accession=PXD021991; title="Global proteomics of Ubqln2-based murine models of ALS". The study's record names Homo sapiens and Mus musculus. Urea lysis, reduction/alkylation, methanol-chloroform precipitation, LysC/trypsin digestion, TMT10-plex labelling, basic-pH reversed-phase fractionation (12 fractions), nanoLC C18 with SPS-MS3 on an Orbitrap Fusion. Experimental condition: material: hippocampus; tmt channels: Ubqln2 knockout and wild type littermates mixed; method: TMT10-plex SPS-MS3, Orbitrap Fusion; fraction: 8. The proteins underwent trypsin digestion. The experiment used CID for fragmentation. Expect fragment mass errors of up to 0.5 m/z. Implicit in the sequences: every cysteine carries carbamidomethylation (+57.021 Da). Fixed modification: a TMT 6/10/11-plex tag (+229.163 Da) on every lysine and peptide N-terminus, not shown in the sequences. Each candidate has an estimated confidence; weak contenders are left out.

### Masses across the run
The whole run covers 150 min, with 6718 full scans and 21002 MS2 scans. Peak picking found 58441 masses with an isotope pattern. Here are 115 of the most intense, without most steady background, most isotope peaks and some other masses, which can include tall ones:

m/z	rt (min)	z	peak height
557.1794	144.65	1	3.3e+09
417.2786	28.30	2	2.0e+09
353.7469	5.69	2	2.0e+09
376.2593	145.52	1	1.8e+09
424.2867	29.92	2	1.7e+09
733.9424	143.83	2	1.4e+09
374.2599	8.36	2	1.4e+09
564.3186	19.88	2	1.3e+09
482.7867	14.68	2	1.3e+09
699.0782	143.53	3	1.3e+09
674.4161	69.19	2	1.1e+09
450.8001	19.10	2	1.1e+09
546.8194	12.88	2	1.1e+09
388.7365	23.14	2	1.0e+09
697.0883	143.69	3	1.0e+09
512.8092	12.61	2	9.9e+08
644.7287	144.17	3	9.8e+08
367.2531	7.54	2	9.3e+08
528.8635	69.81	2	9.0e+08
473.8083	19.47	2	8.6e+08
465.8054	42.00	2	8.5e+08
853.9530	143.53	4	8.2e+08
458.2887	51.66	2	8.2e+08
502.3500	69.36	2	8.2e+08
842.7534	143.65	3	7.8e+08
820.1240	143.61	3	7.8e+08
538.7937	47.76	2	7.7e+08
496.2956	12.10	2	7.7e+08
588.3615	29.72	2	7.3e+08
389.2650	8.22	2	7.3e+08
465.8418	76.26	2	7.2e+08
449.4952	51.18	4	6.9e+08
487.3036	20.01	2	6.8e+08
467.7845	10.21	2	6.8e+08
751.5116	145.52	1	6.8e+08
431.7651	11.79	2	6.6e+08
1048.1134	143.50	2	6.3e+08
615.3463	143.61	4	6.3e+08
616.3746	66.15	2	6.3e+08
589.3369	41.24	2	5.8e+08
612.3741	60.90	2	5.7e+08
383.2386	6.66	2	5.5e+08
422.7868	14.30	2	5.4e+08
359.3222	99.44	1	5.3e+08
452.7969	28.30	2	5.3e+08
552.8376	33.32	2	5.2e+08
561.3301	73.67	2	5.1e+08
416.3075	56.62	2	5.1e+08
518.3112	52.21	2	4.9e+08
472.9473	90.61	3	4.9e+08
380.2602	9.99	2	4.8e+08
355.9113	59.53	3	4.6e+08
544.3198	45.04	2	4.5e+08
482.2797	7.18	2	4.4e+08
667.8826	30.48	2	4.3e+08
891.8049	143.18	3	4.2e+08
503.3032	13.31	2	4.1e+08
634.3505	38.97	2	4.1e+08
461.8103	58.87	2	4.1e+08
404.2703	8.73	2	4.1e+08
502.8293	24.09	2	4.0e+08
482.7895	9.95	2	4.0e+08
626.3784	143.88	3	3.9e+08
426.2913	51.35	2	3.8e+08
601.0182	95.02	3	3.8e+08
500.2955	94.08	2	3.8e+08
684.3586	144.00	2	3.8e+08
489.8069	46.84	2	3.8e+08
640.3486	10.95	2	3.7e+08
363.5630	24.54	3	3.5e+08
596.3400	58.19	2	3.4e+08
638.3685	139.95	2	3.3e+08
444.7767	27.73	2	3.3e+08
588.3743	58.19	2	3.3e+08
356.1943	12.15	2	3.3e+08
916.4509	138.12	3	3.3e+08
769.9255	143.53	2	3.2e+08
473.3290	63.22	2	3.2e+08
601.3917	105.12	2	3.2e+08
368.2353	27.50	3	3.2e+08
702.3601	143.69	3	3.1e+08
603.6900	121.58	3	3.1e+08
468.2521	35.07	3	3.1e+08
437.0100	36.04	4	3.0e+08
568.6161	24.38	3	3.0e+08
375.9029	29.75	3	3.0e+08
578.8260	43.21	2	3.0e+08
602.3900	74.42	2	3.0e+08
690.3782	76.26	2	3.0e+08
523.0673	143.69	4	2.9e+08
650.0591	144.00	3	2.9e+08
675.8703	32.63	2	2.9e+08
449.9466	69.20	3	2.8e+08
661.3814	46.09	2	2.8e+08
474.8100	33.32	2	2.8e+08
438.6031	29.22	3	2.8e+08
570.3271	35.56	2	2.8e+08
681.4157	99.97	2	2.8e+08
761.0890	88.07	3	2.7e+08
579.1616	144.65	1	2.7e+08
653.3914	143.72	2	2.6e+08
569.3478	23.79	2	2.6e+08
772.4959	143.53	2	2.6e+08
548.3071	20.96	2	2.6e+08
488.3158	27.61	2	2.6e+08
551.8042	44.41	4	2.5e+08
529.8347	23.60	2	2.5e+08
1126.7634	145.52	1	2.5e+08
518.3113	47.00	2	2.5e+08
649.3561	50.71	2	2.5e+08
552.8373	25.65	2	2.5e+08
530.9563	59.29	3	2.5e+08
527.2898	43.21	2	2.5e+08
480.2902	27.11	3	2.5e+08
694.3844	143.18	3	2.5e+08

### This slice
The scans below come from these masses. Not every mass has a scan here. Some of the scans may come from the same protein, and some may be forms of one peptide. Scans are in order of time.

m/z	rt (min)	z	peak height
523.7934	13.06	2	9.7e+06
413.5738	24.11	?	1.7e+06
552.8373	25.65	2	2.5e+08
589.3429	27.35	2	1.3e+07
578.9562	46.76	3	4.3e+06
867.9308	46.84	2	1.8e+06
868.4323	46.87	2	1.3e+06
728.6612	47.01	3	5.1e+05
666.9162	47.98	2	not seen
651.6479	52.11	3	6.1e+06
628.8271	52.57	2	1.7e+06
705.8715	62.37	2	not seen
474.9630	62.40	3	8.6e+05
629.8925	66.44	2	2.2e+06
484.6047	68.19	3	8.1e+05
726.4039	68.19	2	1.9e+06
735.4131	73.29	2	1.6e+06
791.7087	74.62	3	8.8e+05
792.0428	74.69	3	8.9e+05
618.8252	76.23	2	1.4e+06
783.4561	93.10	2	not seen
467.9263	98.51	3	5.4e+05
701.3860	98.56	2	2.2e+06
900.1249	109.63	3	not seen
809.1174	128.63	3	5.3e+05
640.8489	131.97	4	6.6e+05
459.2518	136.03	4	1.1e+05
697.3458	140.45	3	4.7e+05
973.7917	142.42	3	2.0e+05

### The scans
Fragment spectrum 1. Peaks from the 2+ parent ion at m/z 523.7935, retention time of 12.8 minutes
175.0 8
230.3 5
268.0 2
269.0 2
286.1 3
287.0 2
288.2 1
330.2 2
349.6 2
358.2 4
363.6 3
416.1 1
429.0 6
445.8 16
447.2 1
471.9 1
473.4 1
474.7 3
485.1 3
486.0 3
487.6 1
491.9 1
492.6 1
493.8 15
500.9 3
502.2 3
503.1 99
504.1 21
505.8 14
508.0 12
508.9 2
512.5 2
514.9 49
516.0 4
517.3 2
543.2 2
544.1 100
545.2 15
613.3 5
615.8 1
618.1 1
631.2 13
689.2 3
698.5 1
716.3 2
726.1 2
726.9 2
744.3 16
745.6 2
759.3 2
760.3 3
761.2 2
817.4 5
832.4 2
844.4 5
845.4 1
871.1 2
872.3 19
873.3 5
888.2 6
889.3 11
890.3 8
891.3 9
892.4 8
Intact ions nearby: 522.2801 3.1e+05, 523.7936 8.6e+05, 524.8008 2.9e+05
Possible sequences:
  GAADSLQR (0.99)
Source protein: Transmembrane protein 132B (Tmem132b, F7BAB2)
Ions assigned:
175.0  y(1)
503.1  y(4)
689.2  y(6)
760.3  y(7)
287.0  b(1)
358.2  b(2)
429.0  b(3)
544.1  b(4)
631.2  b(5)
744.3  b(6)
872.3  b(7)
286.1  y(2)-NH3
613.3  b(5)-H2O
844.4  a(7)
514.9  p-H2O++
504.1  y(4) M+1
545.2  b(4) M+1
761.2  y(7) M+1
873.3  b(7) M+1

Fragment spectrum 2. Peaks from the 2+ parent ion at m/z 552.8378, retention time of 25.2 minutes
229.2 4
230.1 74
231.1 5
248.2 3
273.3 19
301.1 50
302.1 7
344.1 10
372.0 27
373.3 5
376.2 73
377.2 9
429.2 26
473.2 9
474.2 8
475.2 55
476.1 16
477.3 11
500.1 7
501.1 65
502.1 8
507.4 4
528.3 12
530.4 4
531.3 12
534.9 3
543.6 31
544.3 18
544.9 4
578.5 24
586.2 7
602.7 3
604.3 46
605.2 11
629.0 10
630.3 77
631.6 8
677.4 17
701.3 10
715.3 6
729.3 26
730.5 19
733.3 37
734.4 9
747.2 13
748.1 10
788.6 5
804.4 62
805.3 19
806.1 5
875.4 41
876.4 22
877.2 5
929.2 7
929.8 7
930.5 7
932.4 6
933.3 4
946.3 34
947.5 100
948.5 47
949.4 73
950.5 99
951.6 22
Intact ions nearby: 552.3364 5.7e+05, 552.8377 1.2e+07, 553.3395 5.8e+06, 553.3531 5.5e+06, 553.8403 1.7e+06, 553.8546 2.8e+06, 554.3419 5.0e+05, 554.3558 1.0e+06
Possible sequences:
  AATTRTVR (0.70)
  other (0.30)
Source protein: CDC42 binding protein kinase beta (Cdc42bpb, A0A1Y7VKD5), if the peptide is right
Ions assigned:
531.3  y(4)
733.3  y(6)
804.4  y(7)
301.1  b(1)
372.0  b(2)
473.2  b(3)
930.5  b(7)
715.3  y(6)-H2O
273.3  a(1)
344.1  a(2)
543.6  p-H2O++
734.4  y(6) M+1
805.3  y(7) M+1

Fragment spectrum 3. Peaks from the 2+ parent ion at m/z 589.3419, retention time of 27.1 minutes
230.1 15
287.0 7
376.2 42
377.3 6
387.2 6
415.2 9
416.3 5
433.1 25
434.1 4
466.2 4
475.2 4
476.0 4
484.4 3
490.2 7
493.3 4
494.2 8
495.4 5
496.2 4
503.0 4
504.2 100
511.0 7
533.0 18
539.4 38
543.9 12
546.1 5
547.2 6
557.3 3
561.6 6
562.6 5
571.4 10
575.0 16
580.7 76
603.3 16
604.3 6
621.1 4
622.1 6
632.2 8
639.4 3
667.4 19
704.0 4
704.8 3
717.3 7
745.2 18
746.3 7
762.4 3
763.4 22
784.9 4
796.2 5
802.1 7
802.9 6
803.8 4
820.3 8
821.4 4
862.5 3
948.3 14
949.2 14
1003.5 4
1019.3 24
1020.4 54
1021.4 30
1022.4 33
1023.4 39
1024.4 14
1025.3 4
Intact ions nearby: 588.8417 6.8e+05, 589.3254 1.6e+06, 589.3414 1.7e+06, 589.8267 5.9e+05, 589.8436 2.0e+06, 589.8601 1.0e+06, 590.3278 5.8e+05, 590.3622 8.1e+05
Possible sequences:
  GQCGIGK (0.99)
Source protein: Rho GTPase-activating protein 35 (Arhgap35, Q91YM2)
Ions assigned:
376.2  y(1)
433.1  y(2)
546.1  y(3)
603.3  y(4)
763.4  y(5)
287.0  b(1)
575.0  b(3)
632.2  b(4)
745.2  b(5)
387.2  a(2)
547.2  a(3)
415.2  b(2) or y(2)-H2O
377.3  y(1) M+1
434.1  y(2) M+1

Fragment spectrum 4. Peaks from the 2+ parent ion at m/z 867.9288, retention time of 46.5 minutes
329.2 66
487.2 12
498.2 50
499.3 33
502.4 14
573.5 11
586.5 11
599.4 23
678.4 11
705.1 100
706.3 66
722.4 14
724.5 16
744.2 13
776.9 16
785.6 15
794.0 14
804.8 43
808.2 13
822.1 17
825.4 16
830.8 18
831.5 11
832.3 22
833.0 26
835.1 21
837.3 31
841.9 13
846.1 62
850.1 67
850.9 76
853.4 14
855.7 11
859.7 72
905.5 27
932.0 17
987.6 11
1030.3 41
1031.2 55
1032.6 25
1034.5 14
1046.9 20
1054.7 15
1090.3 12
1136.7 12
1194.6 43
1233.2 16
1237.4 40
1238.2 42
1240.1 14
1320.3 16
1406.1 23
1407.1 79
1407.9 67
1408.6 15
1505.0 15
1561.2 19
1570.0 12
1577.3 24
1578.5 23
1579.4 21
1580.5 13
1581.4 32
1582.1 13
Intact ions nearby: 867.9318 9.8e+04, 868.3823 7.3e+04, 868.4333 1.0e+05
Possible sequences:
  VSSSDVTCATPPER (0.98)
Source protein: Reticulon-4 receptor-like 2 (Rtn4rl2, Q7M6Z0)
Ions assigned:
498.2  y(4)
599.4  y(5)
1030.3  y(9)
573.5  y(10)++
329.2  b(1)
705.1  b(5)
905.5  b(7)
1237.4  b(10)
859.7  p-NH3++

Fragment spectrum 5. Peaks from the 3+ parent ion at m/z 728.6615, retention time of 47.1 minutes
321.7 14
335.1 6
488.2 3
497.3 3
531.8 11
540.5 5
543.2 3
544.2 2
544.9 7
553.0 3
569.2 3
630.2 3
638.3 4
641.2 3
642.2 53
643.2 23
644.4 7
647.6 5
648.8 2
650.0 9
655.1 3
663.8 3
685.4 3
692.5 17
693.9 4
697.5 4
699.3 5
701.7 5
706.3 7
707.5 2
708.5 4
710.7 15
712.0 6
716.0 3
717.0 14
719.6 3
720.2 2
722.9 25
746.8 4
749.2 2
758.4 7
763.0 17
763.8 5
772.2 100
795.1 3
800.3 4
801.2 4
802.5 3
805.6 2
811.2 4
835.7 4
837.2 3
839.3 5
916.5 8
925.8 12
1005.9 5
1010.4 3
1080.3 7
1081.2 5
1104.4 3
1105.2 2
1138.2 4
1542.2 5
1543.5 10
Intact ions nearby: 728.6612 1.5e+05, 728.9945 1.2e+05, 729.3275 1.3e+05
Possible sequences:
  GNSSMDSTAGCSGTPPICR (0.90)
Source protein: Neurofibromin (Nf1, Q04690)
Ions assigned:
335.1  y(2)
642.2  y(5)
321.7  y(5)++
800.3  y(7)
1104.4  y(10)
488.2  b(3)
706.3  b(5)
1080.3  b(9)
569.2  b(10)++
692.5  b(12)++
772.2  b(14)++
925.8  b(17)++
531.8  b(9)-H2O++
763.0  b(14)-H2O++
916.5  b(17)-H2O++
722.9  p-H2O+++
643.2  y(5) M+1
707.5  b(5) M+1
1081.2  b(9) M+1

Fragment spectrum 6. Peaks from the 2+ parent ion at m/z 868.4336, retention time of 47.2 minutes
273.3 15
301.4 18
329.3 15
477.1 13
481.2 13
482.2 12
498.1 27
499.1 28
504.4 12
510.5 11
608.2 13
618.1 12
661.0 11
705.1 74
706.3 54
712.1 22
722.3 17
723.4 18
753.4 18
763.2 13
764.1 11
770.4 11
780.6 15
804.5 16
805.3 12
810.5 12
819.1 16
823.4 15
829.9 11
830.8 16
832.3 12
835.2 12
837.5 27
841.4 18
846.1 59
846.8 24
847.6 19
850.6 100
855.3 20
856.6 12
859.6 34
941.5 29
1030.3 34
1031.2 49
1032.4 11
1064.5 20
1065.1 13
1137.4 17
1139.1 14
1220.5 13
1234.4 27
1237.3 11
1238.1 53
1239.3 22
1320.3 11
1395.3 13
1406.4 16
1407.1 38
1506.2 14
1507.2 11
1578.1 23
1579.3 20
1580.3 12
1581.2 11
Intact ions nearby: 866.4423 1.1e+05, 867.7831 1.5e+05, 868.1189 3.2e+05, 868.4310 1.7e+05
Possible sequences:
  VSSSDVTCATPPER picked at isotope +1 (0.40)
  other (0.60)
Source protein: Reticulon-4 receptor-like 2 (Rtn4rl2, Q7M6Z0), if the peptide is right
Ions assigned:
498.1  y(4)
1030.3  y(9)
1406.4  y(13)
329.3  b(1)
705.1  b(5)
804.5  b(6)
1237.3  b(10)

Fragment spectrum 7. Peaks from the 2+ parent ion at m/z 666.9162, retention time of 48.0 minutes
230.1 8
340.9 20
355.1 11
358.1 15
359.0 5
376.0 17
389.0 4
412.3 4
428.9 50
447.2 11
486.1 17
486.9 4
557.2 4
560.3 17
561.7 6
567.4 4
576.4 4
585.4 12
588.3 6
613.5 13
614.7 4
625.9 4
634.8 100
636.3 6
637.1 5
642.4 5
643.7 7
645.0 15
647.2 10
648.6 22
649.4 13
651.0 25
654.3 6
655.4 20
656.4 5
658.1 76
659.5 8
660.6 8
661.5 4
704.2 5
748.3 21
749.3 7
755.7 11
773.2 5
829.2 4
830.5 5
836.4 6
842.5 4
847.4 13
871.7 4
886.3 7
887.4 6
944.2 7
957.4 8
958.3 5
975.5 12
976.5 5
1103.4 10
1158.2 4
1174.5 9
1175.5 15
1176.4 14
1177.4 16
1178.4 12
Possible sequences:
  QQVSTIAK (0.99)
Source protein: Cholesterol transporter ABCA5 (Abca5, Q8K448)
Ions assigned:
376.0  y(1)
447.2  y(2)
560.3  y(3)
748.3  y(5)
847.4  y(6)
975.5  y(7)
358.1  b(1)
486.1  b(2)
585.4  b(3)
773.2  b(5)
886.3  b(6)
957.4  b(7)
830.5  y(6)-NH3
654.3  b(4)-H2O
557.2  a(3)
658.1  p-H2O++
359.0  b(1) M+1
486.9  b(2) M+1
749.3  y(5) M+1
958.3  b(7) M+1
976.5  y(7) M+1

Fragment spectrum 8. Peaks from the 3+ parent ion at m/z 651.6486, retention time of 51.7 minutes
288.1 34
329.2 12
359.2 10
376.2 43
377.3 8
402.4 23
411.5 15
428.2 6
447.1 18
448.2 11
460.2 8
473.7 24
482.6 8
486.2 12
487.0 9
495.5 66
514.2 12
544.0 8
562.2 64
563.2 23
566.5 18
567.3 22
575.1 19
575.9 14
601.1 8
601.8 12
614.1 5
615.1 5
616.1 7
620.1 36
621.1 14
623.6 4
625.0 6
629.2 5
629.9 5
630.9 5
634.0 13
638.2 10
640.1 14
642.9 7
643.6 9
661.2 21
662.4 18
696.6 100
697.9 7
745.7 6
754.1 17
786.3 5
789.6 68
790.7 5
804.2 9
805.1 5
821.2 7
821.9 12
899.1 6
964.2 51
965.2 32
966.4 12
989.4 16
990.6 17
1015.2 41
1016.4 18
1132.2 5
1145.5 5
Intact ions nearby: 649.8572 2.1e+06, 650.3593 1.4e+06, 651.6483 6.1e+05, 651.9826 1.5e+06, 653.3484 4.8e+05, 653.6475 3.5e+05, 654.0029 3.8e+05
Possible sequences:
  ETCPSCPACVDAK (0.99)
Source protein: Rho GTPase-activating protein 35 (Arhgap35, Q91YM2)
Ions assigned:
376.2  y(1)
447.1  y(2)
562.2  y(3)
661.2  y(4)
821.2  y(5)
989.4  y(7)
495.5  y(7)++
575.1  y(8)++
460.2  b(2)
620.1  b(3)
804.2  b(5)
964.2  b(6)
482.6  b(6)++
1132.2  b(8)
696.6  b(10)++
789.6  b(12)++
486.2  y(7)-H2O++
473.7  b(6)-H2O++
377.3  y(1) M+1
563.2  y(3) M+1
621.1  b(3) M+1
805.1  b(5) M+1
965.2  b(6) M+1

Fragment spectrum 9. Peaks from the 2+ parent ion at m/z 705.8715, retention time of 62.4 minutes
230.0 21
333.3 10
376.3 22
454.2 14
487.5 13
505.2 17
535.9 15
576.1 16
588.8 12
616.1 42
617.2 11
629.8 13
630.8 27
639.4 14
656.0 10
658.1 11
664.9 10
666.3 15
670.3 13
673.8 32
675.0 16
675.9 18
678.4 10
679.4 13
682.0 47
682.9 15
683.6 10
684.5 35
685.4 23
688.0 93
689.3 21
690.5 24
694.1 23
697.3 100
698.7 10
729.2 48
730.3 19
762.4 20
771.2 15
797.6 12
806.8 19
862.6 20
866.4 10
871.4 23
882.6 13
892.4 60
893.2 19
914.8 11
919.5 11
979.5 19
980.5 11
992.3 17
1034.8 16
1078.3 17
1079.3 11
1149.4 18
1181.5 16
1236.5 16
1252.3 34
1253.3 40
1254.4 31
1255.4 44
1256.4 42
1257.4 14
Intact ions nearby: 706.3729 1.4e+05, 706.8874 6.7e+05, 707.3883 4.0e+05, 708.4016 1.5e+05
Possible sequences:
  GGSNAIYWASR (0.90)
Source protein: Death-associated protein kinase 1 (Dapk1, Q80YE7)
Ions assigned:
682.0  y(5)
866.4  y(7)
616.1  b(5)
729.2  b(6)
892.4  b(7)
1078.3  b(8)
1149.4  b(9)
1236.5  b(10)
617.2  b(5) M+1
682.9  y(5) M+1
730.3  b(6) M+1
893.2  b(7) M+1
1079.3  b(8) M+1

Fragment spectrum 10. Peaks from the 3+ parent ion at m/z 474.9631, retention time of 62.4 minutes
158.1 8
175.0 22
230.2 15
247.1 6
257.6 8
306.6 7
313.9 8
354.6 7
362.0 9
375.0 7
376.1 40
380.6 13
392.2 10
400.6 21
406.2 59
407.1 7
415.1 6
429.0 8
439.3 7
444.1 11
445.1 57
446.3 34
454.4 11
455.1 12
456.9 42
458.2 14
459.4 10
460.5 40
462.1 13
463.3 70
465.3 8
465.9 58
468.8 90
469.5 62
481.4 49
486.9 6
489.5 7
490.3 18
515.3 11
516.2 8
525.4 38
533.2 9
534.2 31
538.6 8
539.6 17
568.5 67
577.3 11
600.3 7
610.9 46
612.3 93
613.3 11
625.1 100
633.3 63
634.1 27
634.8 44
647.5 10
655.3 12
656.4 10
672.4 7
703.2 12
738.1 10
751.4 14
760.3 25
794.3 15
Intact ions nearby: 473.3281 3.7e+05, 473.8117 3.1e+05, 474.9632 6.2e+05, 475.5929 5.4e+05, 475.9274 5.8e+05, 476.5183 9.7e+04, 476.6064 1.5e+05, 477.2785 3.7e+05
Possible sequences:
  TNPIRPAVGLR (0.99)
Source protein: MKIAA4127 protein (Bltp3a, Q570Z6)
Ions assigned:
175.0  y(1)
444.1  y(4)
515.3  y(5)
612.3  y(6)
306.6  y(6)++
445.1  b(2)
655.3  b(4)
406.2  b(5)++
455.1  b(6)++
539.6  b(8)++
568.5  b(9)++
625.1  b(10)++
468.8  p-H2O+++
613.3  y(6) M+1

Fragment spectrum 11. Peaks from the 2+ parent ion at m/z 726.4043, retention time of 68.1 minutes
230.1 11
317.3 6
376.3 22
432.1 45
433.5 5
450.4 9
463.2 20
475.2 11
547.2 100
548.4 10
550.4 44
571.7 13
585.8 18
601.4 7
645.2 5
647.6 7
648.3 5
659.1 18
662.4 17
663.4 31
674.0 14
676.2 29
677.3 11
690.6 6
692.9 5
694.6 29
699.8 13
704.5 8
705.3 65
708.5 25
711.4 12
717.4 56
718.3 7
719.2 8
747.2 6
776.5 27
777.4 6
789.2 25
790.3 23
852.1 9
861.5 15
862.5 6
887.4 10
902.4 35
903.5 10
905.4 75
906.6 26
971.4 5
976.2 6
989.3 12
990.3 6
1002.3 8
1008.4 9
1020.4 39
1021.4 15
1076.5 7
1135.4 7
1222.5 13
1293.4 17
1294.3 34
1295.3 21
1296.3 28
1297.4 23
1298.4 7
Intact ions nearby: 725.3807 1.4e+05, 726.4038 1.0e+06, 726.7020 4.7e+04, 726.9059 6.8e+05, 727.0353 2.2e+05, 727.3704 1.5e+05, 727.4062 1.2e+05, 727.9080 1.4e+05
Possible sequences:
  SDDELLSSK (0.99)
Source protein: Neuron navigator 1 (Nav1, Q8CH77)
Ions assigned:
376.3  y(1)
463.2  y(2)
550.4  y(3)
663.4  y(4)
776.5  y(5)
905.4  y(6)
1020.4  y(7)
1135.4  y(8)
317.3  b(1)
432.1  b(2)
547.2  b(3)
676.2  b(4)
789.2  b(5)
902.4  b(6)
989.3  b(7)
1076.5  b(8)
887.4  y(6)-H2O
971.4  b(7)-H2O
717.4  p-H2O++
548.4  b(3) M+1
677.3  b(4) M+1
777.4  y(5) M+1
903.5  b(6) M+1
906.6  y(6) M+1
990.3  b(7) M+1
1021.4  y(7) M+1

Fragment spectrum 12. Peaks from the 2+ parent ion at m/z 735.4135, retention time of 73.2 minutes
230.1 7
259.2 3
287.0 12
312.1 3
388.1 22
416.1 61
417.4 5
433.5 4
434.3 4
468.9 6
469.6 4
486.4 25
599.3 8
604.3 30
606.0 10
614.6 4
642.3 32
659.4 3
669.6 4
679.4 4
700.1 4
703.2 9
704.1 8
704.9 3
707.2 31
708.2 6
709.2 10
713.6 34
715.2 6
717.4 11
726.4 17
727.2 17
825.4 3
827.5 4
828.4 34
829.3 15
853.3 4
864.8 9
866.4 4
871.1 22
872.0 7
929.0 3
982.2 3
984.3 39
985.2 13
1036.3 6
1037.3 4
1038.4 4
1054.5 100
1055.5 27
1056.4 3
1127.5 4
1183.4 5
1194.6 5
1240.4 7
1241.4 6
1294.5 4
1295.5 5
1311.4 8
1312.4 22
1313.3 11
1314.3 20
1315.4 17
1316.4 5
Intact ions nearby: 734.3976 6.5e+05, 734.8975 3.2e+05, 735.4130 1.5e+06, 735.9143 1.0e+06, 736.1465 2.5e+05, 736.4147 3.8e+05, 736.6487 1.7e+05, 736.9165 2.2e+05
Possible sequences:
  GEPETQLPLTR (0.99)
Source protein: Protein CLEC16A (Clec16a, Q80U30)
Ions assigned:
486.4  y(4)
599.3  y(5)
828.4  y(7)
1054.5  y(9)
1183.4  y(10)
287.0  b(1)
416.1  b(2)
642.3  b(4)
871.1  b(6)
984.3  b(7)
1194.6  b(9)
1295.5  b(10)
709.2  y(6)-H2O
1036.3  y(9)-H2O
853.3  b(6)-H2O
388.1  a(2)
726.4  p-H2O++
829.3  y(7) M+1
872.0  b(6) M+1
985.2  b(7) M+1
1037.3  y(9)-H2O M+1
1055.5  y(9) M+1

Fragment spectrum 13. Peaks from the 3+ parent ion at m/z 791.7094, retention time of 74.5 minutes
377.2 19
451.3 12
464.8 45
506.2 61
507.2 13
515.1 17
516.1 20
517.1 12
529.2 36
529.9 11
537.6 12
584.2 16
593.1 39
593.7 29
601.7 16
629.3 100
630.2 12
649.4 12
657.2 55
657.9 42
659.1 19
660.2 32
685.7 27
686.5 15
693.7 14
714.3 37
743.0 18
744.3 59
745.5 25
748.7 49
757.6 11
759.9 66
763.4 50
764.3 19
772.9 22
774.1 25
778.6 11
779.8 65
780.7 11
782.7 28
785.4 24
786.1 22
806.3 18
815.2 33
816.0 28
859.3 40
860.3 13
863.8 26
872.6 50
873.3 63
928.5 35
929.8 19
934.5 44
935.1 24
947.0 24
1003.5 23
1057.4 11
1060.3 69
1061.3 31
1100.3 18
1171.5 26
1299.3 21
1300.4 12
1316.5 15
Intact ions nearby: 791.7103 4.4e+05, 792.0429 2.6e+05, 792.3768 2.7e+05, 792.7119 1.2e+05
Possible sequences:
  FEPGMHEQQGGSN[Deamidated]DIGGINR (0.85)
  FEPGMHEQQGGSNDIGGIN[Deamidated]R (0.10)
Source protein: Transmembrane protein 132B (Tmem132b, F7BAB2)
Ions assigned (first sequence):
516.1  y(5)
629.3  y(6)
744.3  y(7)
859.3  y(8)
1003.5  y(10)
1060.3  y(11)
1316.5  y(13)
934.5  y(18)++
377.2  b(1)
506.2  b(2)
660.2  b(4)
928.5  b(6)
464.8  b(6)++
1057.4  b(7)
529.2  b(7)++
593.1  b(8)++
657.2  b(9)++
685.7  b(10)++
714.3  b(11)++
757.6  b(12)++
815.2  b(13)++
873.3  b(14)++
929.8  b(15)++
1100.3  b(19)++
806.3  b(13)-H2O++
863.8  b(14)-H2O++
507.2  b(2) M+1
630.2  y(6) M+1
860.3  y(8) M+1
1061.3  y(11) M+1

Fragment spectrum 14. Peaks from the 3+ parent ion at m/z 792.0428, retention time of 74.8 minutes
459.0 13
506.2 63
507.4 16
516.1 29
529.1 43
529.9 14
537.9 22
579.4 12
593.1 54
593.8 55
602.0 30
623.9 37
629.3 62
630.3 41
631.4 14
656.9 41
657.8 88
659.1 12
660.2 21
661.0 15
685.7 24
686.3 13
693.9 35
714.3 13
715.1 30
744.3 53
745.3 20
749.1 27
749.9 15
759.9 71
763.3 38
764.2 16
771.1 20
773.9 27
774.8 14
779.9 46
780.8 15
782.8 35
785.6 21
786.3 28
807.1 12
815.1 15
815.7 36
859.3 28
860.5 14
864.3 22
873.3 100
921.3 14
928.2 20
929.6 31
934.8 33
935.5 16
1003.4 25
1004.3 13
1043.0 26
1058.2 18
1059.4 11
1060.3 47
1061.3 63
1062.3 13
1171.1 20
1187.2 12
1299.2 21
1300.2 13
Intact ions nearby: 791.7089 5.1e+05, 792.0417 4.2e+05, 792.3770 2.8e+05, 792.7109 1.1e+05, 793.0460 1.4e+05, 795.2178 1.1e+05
Possible sequences:
  FEPGMHEQQGGSN[Deamidated]DIGGINR picked at isotope +1 (0.90)
Source protein: Transmembrane protein 132B (Tmem132b, F7BAB2)
Ions assigned:
516.1  y(5)
629.3  y(6)
744.3  y(7)
859.3  y(8)
1003.4  y(10)
1060.3  y(11)
934.8  y(18)++
506.2  b(2)
660.2  b(4)
529.1  b(7)++
685.7  b(10)++
815.7  b(13)++
873.3  b(14)++
929.6  b(15)++
1043.0  b(18)++
714.3  b(11)++ or y(14)-H2O++
785.6  p-H2O+++
507.4  b(2) M+1
745.3  y(7) M+1
860.5  y(8) M+1
1004.3  y(10) M+1

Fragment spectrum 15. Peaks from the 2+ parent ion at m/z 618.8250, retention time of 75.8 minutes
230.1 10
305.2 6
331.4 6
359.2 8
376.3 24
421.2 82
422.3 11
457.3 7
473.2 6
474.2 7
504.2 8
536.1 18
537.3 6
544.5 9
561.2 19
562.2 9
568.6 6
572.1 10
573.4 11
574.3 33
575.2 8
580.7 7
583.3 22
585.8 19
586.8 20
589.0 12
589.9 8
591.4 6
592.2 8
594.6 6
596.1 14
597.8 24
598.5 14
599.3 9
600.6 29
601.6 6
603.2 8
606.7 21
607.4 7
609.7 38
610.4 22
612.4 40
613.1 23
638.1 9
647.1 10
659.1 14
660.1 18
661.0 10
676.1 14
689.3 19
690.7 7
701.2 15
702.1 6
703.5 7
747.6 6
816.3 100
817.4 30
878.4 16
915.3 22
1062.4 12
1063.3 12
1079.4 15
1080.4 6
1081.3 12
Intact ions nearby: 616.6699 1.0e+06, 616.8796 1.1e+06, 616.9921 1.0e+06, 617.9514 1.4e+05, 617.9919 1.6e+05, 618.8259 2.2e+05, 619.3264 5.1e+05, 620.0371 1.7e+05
Possible sequences:
  ENVEDVFR (0.99)
Source protein: Rho-related GTP-binding protein RhoF (Rhof, Q8BYP3)
Ions assigned:
421.2  y(3)
536.1  y(4)
878.4  y(7)
359.2  b(1)
473.2  b(2)
572.1  b(3)
701.2  b(4)
816.3  b(5)
915.3  b(6)
1062.4  b(7)
305.2  y(2)-NH3
609.7  p-H2O++
422.3  y(3) M+1
537.3  y(4) M+1
702.1  b(4) M+1
817.4  b(5) M+1

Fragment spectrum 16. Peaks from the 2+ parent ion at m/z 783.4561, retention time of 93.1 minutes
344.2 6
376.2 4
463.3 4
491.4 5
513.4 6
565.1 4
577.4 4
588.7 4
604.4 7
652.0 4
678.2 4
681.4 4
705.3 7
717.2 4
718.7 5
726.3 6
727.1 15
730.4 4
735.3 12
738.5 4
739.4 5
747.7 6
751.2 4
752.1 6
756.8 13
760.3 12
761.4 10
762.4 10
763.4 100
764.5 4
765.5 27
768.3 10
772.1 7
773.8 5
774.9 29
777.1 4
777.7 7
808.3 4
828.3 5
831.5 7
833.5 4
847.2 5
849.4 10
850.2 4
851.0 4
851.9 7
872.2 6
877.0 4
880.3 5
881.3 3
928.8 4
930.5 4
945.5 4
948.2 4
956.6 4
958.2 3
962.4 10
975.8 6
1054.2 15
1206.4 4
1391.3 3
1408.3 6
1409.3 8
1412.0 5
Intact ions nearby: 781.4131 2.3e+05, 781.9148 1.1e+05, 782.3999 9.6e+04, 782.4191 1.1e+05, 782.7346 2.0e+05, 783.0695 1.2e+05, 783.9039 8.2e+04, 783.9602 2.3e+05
Possible sequences:
  NFLLNGSSQK (0.99)
Source protein: Transmembrane protein 132B (Tmem132b, F7BAB2)
Ions assigned:
376.2  y(1)
678.2  y(4)
735.3  y(5)
849.4  y(6)
962.4  y(7)
344.2  b(1)
491.4  b(2)
604.4  b(3)
945.5  y(7)-NH3
463.3  a(2)

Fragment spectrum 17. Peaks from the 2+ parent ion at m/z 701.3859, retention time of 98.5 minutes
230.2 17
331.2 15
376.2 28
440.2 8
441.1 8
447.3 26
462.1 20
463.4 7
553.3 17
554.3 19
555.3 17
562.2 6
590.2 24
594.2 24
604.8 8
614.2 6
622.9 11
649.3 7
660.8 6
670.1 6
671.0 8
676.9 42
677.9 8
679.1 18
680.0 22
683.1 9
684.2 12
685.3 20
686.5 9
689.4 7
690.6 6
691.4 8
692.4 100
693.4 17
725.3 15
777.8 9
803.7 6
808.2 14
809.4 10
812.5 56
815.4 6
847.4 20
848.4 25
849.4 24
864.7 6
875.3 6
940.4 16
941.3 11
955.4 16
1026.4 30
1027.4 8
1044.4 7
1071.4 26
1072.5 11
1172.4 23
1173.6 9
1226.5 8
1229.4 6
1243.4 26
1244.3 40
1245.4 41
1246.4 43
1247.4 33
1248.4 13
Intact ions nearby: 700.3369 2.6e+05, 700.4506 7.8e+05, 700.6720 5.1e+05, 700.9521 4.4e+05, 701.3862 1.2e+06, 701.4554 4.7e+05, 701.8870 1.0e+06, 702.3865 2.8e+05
Possible sequences:
  TMQSMFAK (0.99)
Source protein: Receptor-type tyrosine-protein phosphatase delta (Ptprd, E9Q7I7)
Ions assigned:
376.2  y(1)
447.3  y(2)
594.2  y(3)
725.3  y(4)
812.5  y(5)
940.4  y(6)
1071.4  y(7)
331.2  b(1)
462.1  b(2)
590.2  b(3)
808.2  b(5)
955.4  b(6)
1026.4  b(7)
562.2  a(3)
649.3  a(4)
692.4  p-H2O++
941.3  y(6) M+1
1027.4  b(7) M+1
1072.5  y(7) M+1

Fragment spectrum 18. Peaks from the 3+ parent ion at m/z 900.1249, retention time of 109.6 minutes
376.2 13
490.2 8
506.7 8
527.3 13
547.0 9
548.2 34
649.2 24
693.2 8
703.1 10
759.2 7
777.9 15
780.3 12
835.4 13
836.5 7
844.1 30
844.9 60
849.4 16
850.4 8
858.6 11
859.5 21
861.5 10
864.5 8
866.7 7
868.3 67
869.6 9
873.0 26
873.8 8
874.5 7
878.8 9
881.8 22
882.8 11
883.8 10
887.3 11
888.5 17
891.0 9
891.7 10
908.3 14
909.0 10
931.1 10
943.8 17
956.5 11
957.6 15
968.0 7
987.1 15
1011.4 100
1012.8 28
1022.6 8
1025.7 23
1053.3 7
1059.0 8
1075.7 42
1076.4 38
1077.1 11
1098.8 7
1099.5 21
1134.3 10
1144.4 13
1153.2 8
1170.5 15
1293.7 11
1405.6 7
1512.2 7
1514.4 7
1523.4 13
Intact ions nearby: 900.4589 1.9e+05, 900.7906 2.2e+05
Possible sequences:
  EPAPCVQPPTVEANAMQTGDK (0.99)
Source protein: Breast carcinoma-amplified sequence 1 homolog (Bcas1, Q80YN3)
Ions assigned:
376.2  y(1)
548.2  y(3)
649.2  y(4)
490.2  y(7)++
844.9  y(14)++
1170.5  y(20)++
527.3  b(3)
1011.4  b(7)
1405.6  b(11)
1025.7  b(17)++
1075.7  b(18)++
835.4  y(14)-H2O++
1153.2  b(20)-H2O++
908.3  y(6) or y(15)++

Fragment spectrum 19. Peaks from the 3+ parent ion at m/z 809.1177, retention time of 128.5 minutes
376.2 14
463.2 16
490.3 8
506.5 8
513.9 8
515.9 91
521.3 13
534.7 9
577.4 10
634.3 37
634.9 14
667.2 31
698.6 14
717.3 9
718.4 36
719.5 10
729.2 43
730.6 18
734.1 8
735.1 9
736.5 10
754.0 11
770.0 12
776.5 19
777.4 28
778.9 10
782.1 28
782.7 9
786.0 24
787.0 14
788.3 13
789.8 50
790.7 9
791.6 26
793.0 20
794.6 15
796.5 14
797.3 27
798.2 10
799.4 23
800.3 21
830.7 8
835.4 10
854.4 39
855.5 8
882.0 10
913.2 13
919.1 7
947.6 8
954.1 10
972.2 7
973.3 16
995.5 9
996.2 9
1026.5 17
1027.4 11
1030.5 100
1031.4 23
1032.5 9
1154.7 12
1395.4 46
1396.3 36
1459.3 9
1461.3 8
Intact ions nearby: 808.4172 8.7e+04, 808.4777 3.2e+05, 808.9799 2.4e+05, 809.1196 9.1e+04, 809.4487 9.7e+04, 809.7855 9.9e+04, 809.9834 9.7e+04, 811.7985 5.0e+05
Possible sequences:
  SN[Deamidated]SPLPSIQLQPQSPSASK (0.95)
Source protein: Protocadherin 1 (Pcdh1, F7BJK1)
Ions assigned:
376.2  y(1)
463.2  y(2)
718.4  y(5)
1030.5  y(8)
515.9  y(8)++
954.1  y(16)++
729.2  b(5)
1026.5  b(8)
634.3  b(10)++
698.6  b(11)++
854.4  b(14)++
788.3  y(6)-NH3
719.5  y(5) M+1
1027.4  b(8) M+1
1031.4  y(8) M+1

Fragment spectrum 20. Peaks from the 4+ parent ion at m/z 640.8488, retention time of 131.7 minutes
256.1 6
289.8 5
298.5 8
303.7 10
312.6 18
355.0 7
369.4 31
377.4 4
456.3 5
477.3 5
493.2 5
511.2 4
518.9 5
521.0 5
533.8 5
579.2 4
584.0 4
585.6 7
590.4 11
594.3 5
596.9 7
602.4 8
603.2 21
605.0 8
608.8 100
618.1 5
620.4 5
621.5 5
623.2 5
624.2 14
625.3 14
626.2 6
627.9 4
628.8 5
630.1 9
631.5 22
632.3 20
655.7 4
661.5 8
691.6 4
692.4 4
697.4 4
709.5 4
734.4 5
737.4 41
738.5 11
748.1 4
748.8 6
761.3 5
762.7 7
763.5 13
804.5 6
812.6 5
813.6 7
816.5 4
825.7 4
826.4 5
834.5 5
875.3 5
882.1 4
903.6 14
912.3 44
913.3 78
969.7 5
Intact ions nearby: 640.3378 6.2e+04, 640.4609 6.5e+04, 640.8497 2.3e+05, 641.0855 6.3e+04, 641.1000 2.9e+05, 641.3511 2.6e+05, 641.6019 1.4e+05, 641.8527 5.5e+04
Possible sequences:
  GHSLLPTTPEAHTDGSVPVFIR (0.90)
Source protein: Malonate--CoA ligase ACSF3, mitochondrial (Acsf3, Q3URE1)
Ions assigned:
631.5  y(5)
912.3  y(17)++
608.8  y(17)+++
511.2  b(3)
624.2  b(4)
312.6  b(4)++
737.4  b(5)
369.4  b(5)++
834.5  b(6)
903.6  y(17)-H2O++
493.2  b(3)-H2O
303.7  b(4)-H2O++
738.5  b(5) M+1

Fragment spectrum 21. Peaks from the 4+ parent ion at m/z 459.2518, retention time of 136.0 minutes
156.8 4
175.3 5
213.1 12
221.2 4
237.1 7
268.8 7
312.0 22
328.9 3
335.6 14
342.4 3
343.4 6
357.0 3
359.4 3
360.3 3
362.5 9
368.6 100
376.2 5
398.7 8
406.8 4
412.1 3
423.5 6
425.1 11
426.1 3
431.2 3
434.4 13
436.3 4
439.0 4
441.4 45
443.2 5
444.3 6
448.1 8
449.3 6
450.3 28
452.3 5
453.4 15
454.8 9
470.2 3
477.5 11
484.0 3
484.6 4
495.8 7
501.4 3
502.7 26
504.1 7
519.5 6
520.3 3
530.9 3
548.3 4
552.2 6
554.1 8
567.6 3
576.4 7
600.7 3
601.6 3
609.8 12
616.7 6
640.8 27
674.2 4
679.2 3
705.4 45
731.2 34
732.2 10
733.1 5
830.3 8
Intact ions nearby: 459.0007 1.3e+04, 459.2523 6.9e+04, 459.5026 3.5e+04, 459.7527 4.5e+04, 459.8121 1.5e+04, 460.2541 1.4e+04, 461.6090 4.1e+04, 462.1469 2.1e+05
Possible sequences:
  LCLDVHALEELHR (0.99)
Source protein: Alanine--tRNA ligase, mitochondrial (Aars2, Q14CH7)
Ions assigned:
312.0  y(2)
425.1  y(3)
213.1  y(3)++
554.1  y(4)
398.7  y(6)++
434.4  y(7)++
502.7  y(8)++
335.6  y(8)+++
552.2  y(9)++
368.6  y(9)+++
609.8  y(10)++
731.2  b(4)
576.4  b(8)++
640.8  b(9)++
705.4  b(10)++
830.3  b(5) or b(12)++
454.8  p-H2O++++
426.1  y(3) M+1
732.2  b(4) M+1

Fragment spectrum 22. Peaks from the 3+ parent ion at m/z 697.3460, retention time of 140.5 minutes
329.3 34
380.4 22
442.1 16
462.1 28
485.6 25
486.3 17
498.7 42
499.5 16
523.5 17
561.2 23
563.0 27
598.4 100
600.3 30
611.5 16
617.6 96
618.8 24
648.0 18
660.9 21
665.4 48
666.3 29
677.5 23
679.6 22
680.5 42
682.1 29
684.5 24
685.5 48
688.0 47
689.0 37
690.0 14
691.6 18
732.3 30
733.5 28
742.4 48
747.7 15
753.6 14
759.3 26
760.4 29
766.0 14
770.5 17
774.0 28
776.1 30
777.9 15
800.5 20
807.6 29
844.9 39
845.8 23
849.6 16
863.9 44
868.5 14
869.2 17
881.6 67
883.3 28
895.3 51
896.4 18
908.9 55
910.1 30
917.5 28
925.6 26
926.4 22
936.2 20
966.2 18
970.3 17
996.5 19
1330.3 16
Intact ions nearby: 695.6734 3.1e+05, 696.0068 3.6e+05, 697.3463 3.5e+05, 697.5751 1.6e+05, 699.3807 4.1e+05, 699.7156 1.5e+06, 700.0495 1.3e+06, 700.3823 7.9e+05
Possible sequences:
  EYTFIIQAYDCGAGPR (0.99)
Source protein: Calsyntenin-2 (Clstn2, Q9ER65)
Ions assigned:
329.3  y(3)
617.6  y(6)
732.3  y(7)
895.3  y(8)
966.2  y(9)
660.9  y(12)++
770.5  b(4)
996.5  b(6)
598.4  b(8)++
881.6  b(13)++
600.3  y(6)-NH3
691.6  p-H2O+++
896.4  y(8) M+1

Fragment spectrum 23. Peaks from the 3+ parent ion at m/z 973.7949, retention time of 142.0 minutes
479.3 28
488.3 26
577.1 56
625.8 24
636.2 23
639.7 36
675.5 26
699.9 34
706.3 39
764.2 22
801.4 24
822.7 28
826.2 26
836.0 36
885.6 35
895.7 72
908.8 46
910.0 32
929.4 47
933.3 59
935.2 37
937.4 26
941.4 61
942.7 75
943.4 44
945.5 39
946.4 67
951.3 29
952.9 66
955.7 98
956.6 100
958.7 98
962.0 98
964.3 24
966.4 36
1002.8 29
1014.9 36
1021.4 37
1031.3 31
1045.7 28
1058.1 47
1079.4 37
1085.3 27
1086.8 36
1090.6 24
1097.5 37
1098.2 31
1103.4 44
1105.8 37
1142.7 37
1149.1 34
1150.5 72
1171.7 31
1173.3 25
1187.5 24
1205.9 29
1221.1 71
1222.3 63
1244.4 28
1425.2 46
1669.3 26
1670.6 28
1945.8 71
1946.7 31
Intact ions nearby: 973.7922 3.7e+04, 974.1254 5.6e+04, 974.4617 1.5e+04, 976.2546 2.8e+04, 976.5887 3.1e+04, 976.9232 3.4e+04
Possible sequences:
  FYFNGEYAGFDEM[Oxidation]QPTAESGGK (0.90)
Source protein: Phosphoserine phosphatase (Psph, Q99LS3)
Ions assigned:
577.1  y(4)
706.3  y(5)
488.3  y(8)++
1103.4  y(9)
625.8  y(10)++
885.6  y(15)++
1031.3  y(17)++
801.4  b(4)
1150.5  b(7)
1669.3  b(12)
908.8  b(13)++
1021.4  b(15)++
1171.7  b(18)++
1244.4  b(20)++
1085.3  y(9)-H2O
826.2  b(12)-H2O++
964.3  b(14)-H2O++ or b(14)-NH3++

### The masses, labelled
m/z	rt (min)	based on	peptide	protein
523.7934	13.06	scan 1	GAADSLQR	Tmem132b
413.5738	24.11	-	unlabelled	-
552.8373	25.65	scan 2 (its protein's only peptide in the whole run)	AATTRTVR (uncertain)	Cdc42bpb, if the peptide is right (rests on one peptide)
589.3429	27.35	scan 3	GQCGIGK	Arhgap35
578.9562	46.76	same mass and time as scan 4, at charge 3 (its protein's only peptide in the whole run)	VSSSDVTCATPPER	Rtn4rl2 (rests on one peptide)
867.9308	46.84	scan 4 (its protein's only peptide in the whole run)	VSSSDVTCATPPER	Rtn4rl2 (rests on one peptide)
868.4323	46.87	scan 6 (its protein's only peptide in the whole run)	VSSSDVTCATPPER picked at isotope +1 (only a guess)	Rtn4rl2, if the peptide is right (rests on one peptide)
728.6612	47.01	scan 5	GNSSMDSTAGCSGTPPICR	Nf1
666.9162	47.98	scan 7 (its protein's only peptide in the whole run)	QQVSTIAK	Abca5 (rests on one peptide)
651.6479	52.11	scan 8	ETCPSCPACVDAK	Arhgap35
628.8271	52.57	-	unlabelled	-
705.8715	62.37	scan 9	GGSNAIYWASR	Dapk1
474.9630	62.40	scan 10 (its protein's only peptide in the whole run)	TNPIRPAVGLR	Bltp3a (rests on one peptide)
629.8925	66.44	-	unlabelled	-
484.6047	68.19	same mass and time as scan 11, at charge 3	SDDELLSSK	Nav1
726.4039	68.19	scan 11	SDDELLSSK	Nav1
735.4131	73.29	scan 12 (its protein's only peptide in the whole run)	GEPETQLPLTR	Clec16a (rests on one peptide)
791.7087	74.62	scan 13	FEPGMHEQQGGSN[Deamidated]DIGGINR (site uncertain)	Tmem132b
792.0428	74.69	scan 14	FEPGMHEQQGGSN[Deamidated]DIGGINR picked at isotope +1	Tmem132b
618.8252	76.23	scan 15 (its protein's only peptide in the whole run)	ENVEDVFR	Rhof (rests on one peptide)
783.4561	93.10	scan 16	NFLLNGSSQK	Tmem132b
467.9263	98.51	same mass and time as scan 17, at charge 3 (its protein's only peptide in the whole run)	TMQSMFAK	Ptprd (rests on one peptide)
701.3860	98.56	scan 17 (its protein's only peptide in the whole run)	TMQSMFAK	Ptprd (rests on one peptide)
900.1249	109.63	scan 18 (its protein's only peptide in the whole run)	EPAPCVQPPTVEANAMQTGDK	Bcas1 (rests on one peptide)
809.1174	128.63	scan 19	SN[Deamidated]SPLPSIQLQPQSPSASK	Pcdh1
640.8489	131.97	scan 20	GHSLLPTTPEAHTDGSVPVFIR	Acsf3
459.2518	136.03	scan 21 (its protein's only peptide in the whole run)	LCLDVHALEELHR	Aars2 (rests on one peptide)
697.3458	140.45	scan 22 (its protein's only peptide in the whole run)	EYTFIIQAYDCGAGPR	Clstn2 (rests on one peptide)
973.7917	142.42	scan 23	FYFNGEYAGFDEM[Oxidation]QPTAESGGK	Psph

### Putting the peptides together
- Scans 1, 13, 14 and 16: 3 peptides of Transmembrane protein 132B (Tmem132b, F7BAB2). These scans cover residues 26-33, 792-811 and 982-991 of its 1078 residues.
- Scans 3 and 8: 2 peptides of Rho GTPase-activating protein 35 (Arhgap35, Q91YM2). These scans cover residues 29-35 and 557-569 of its 1499 residues.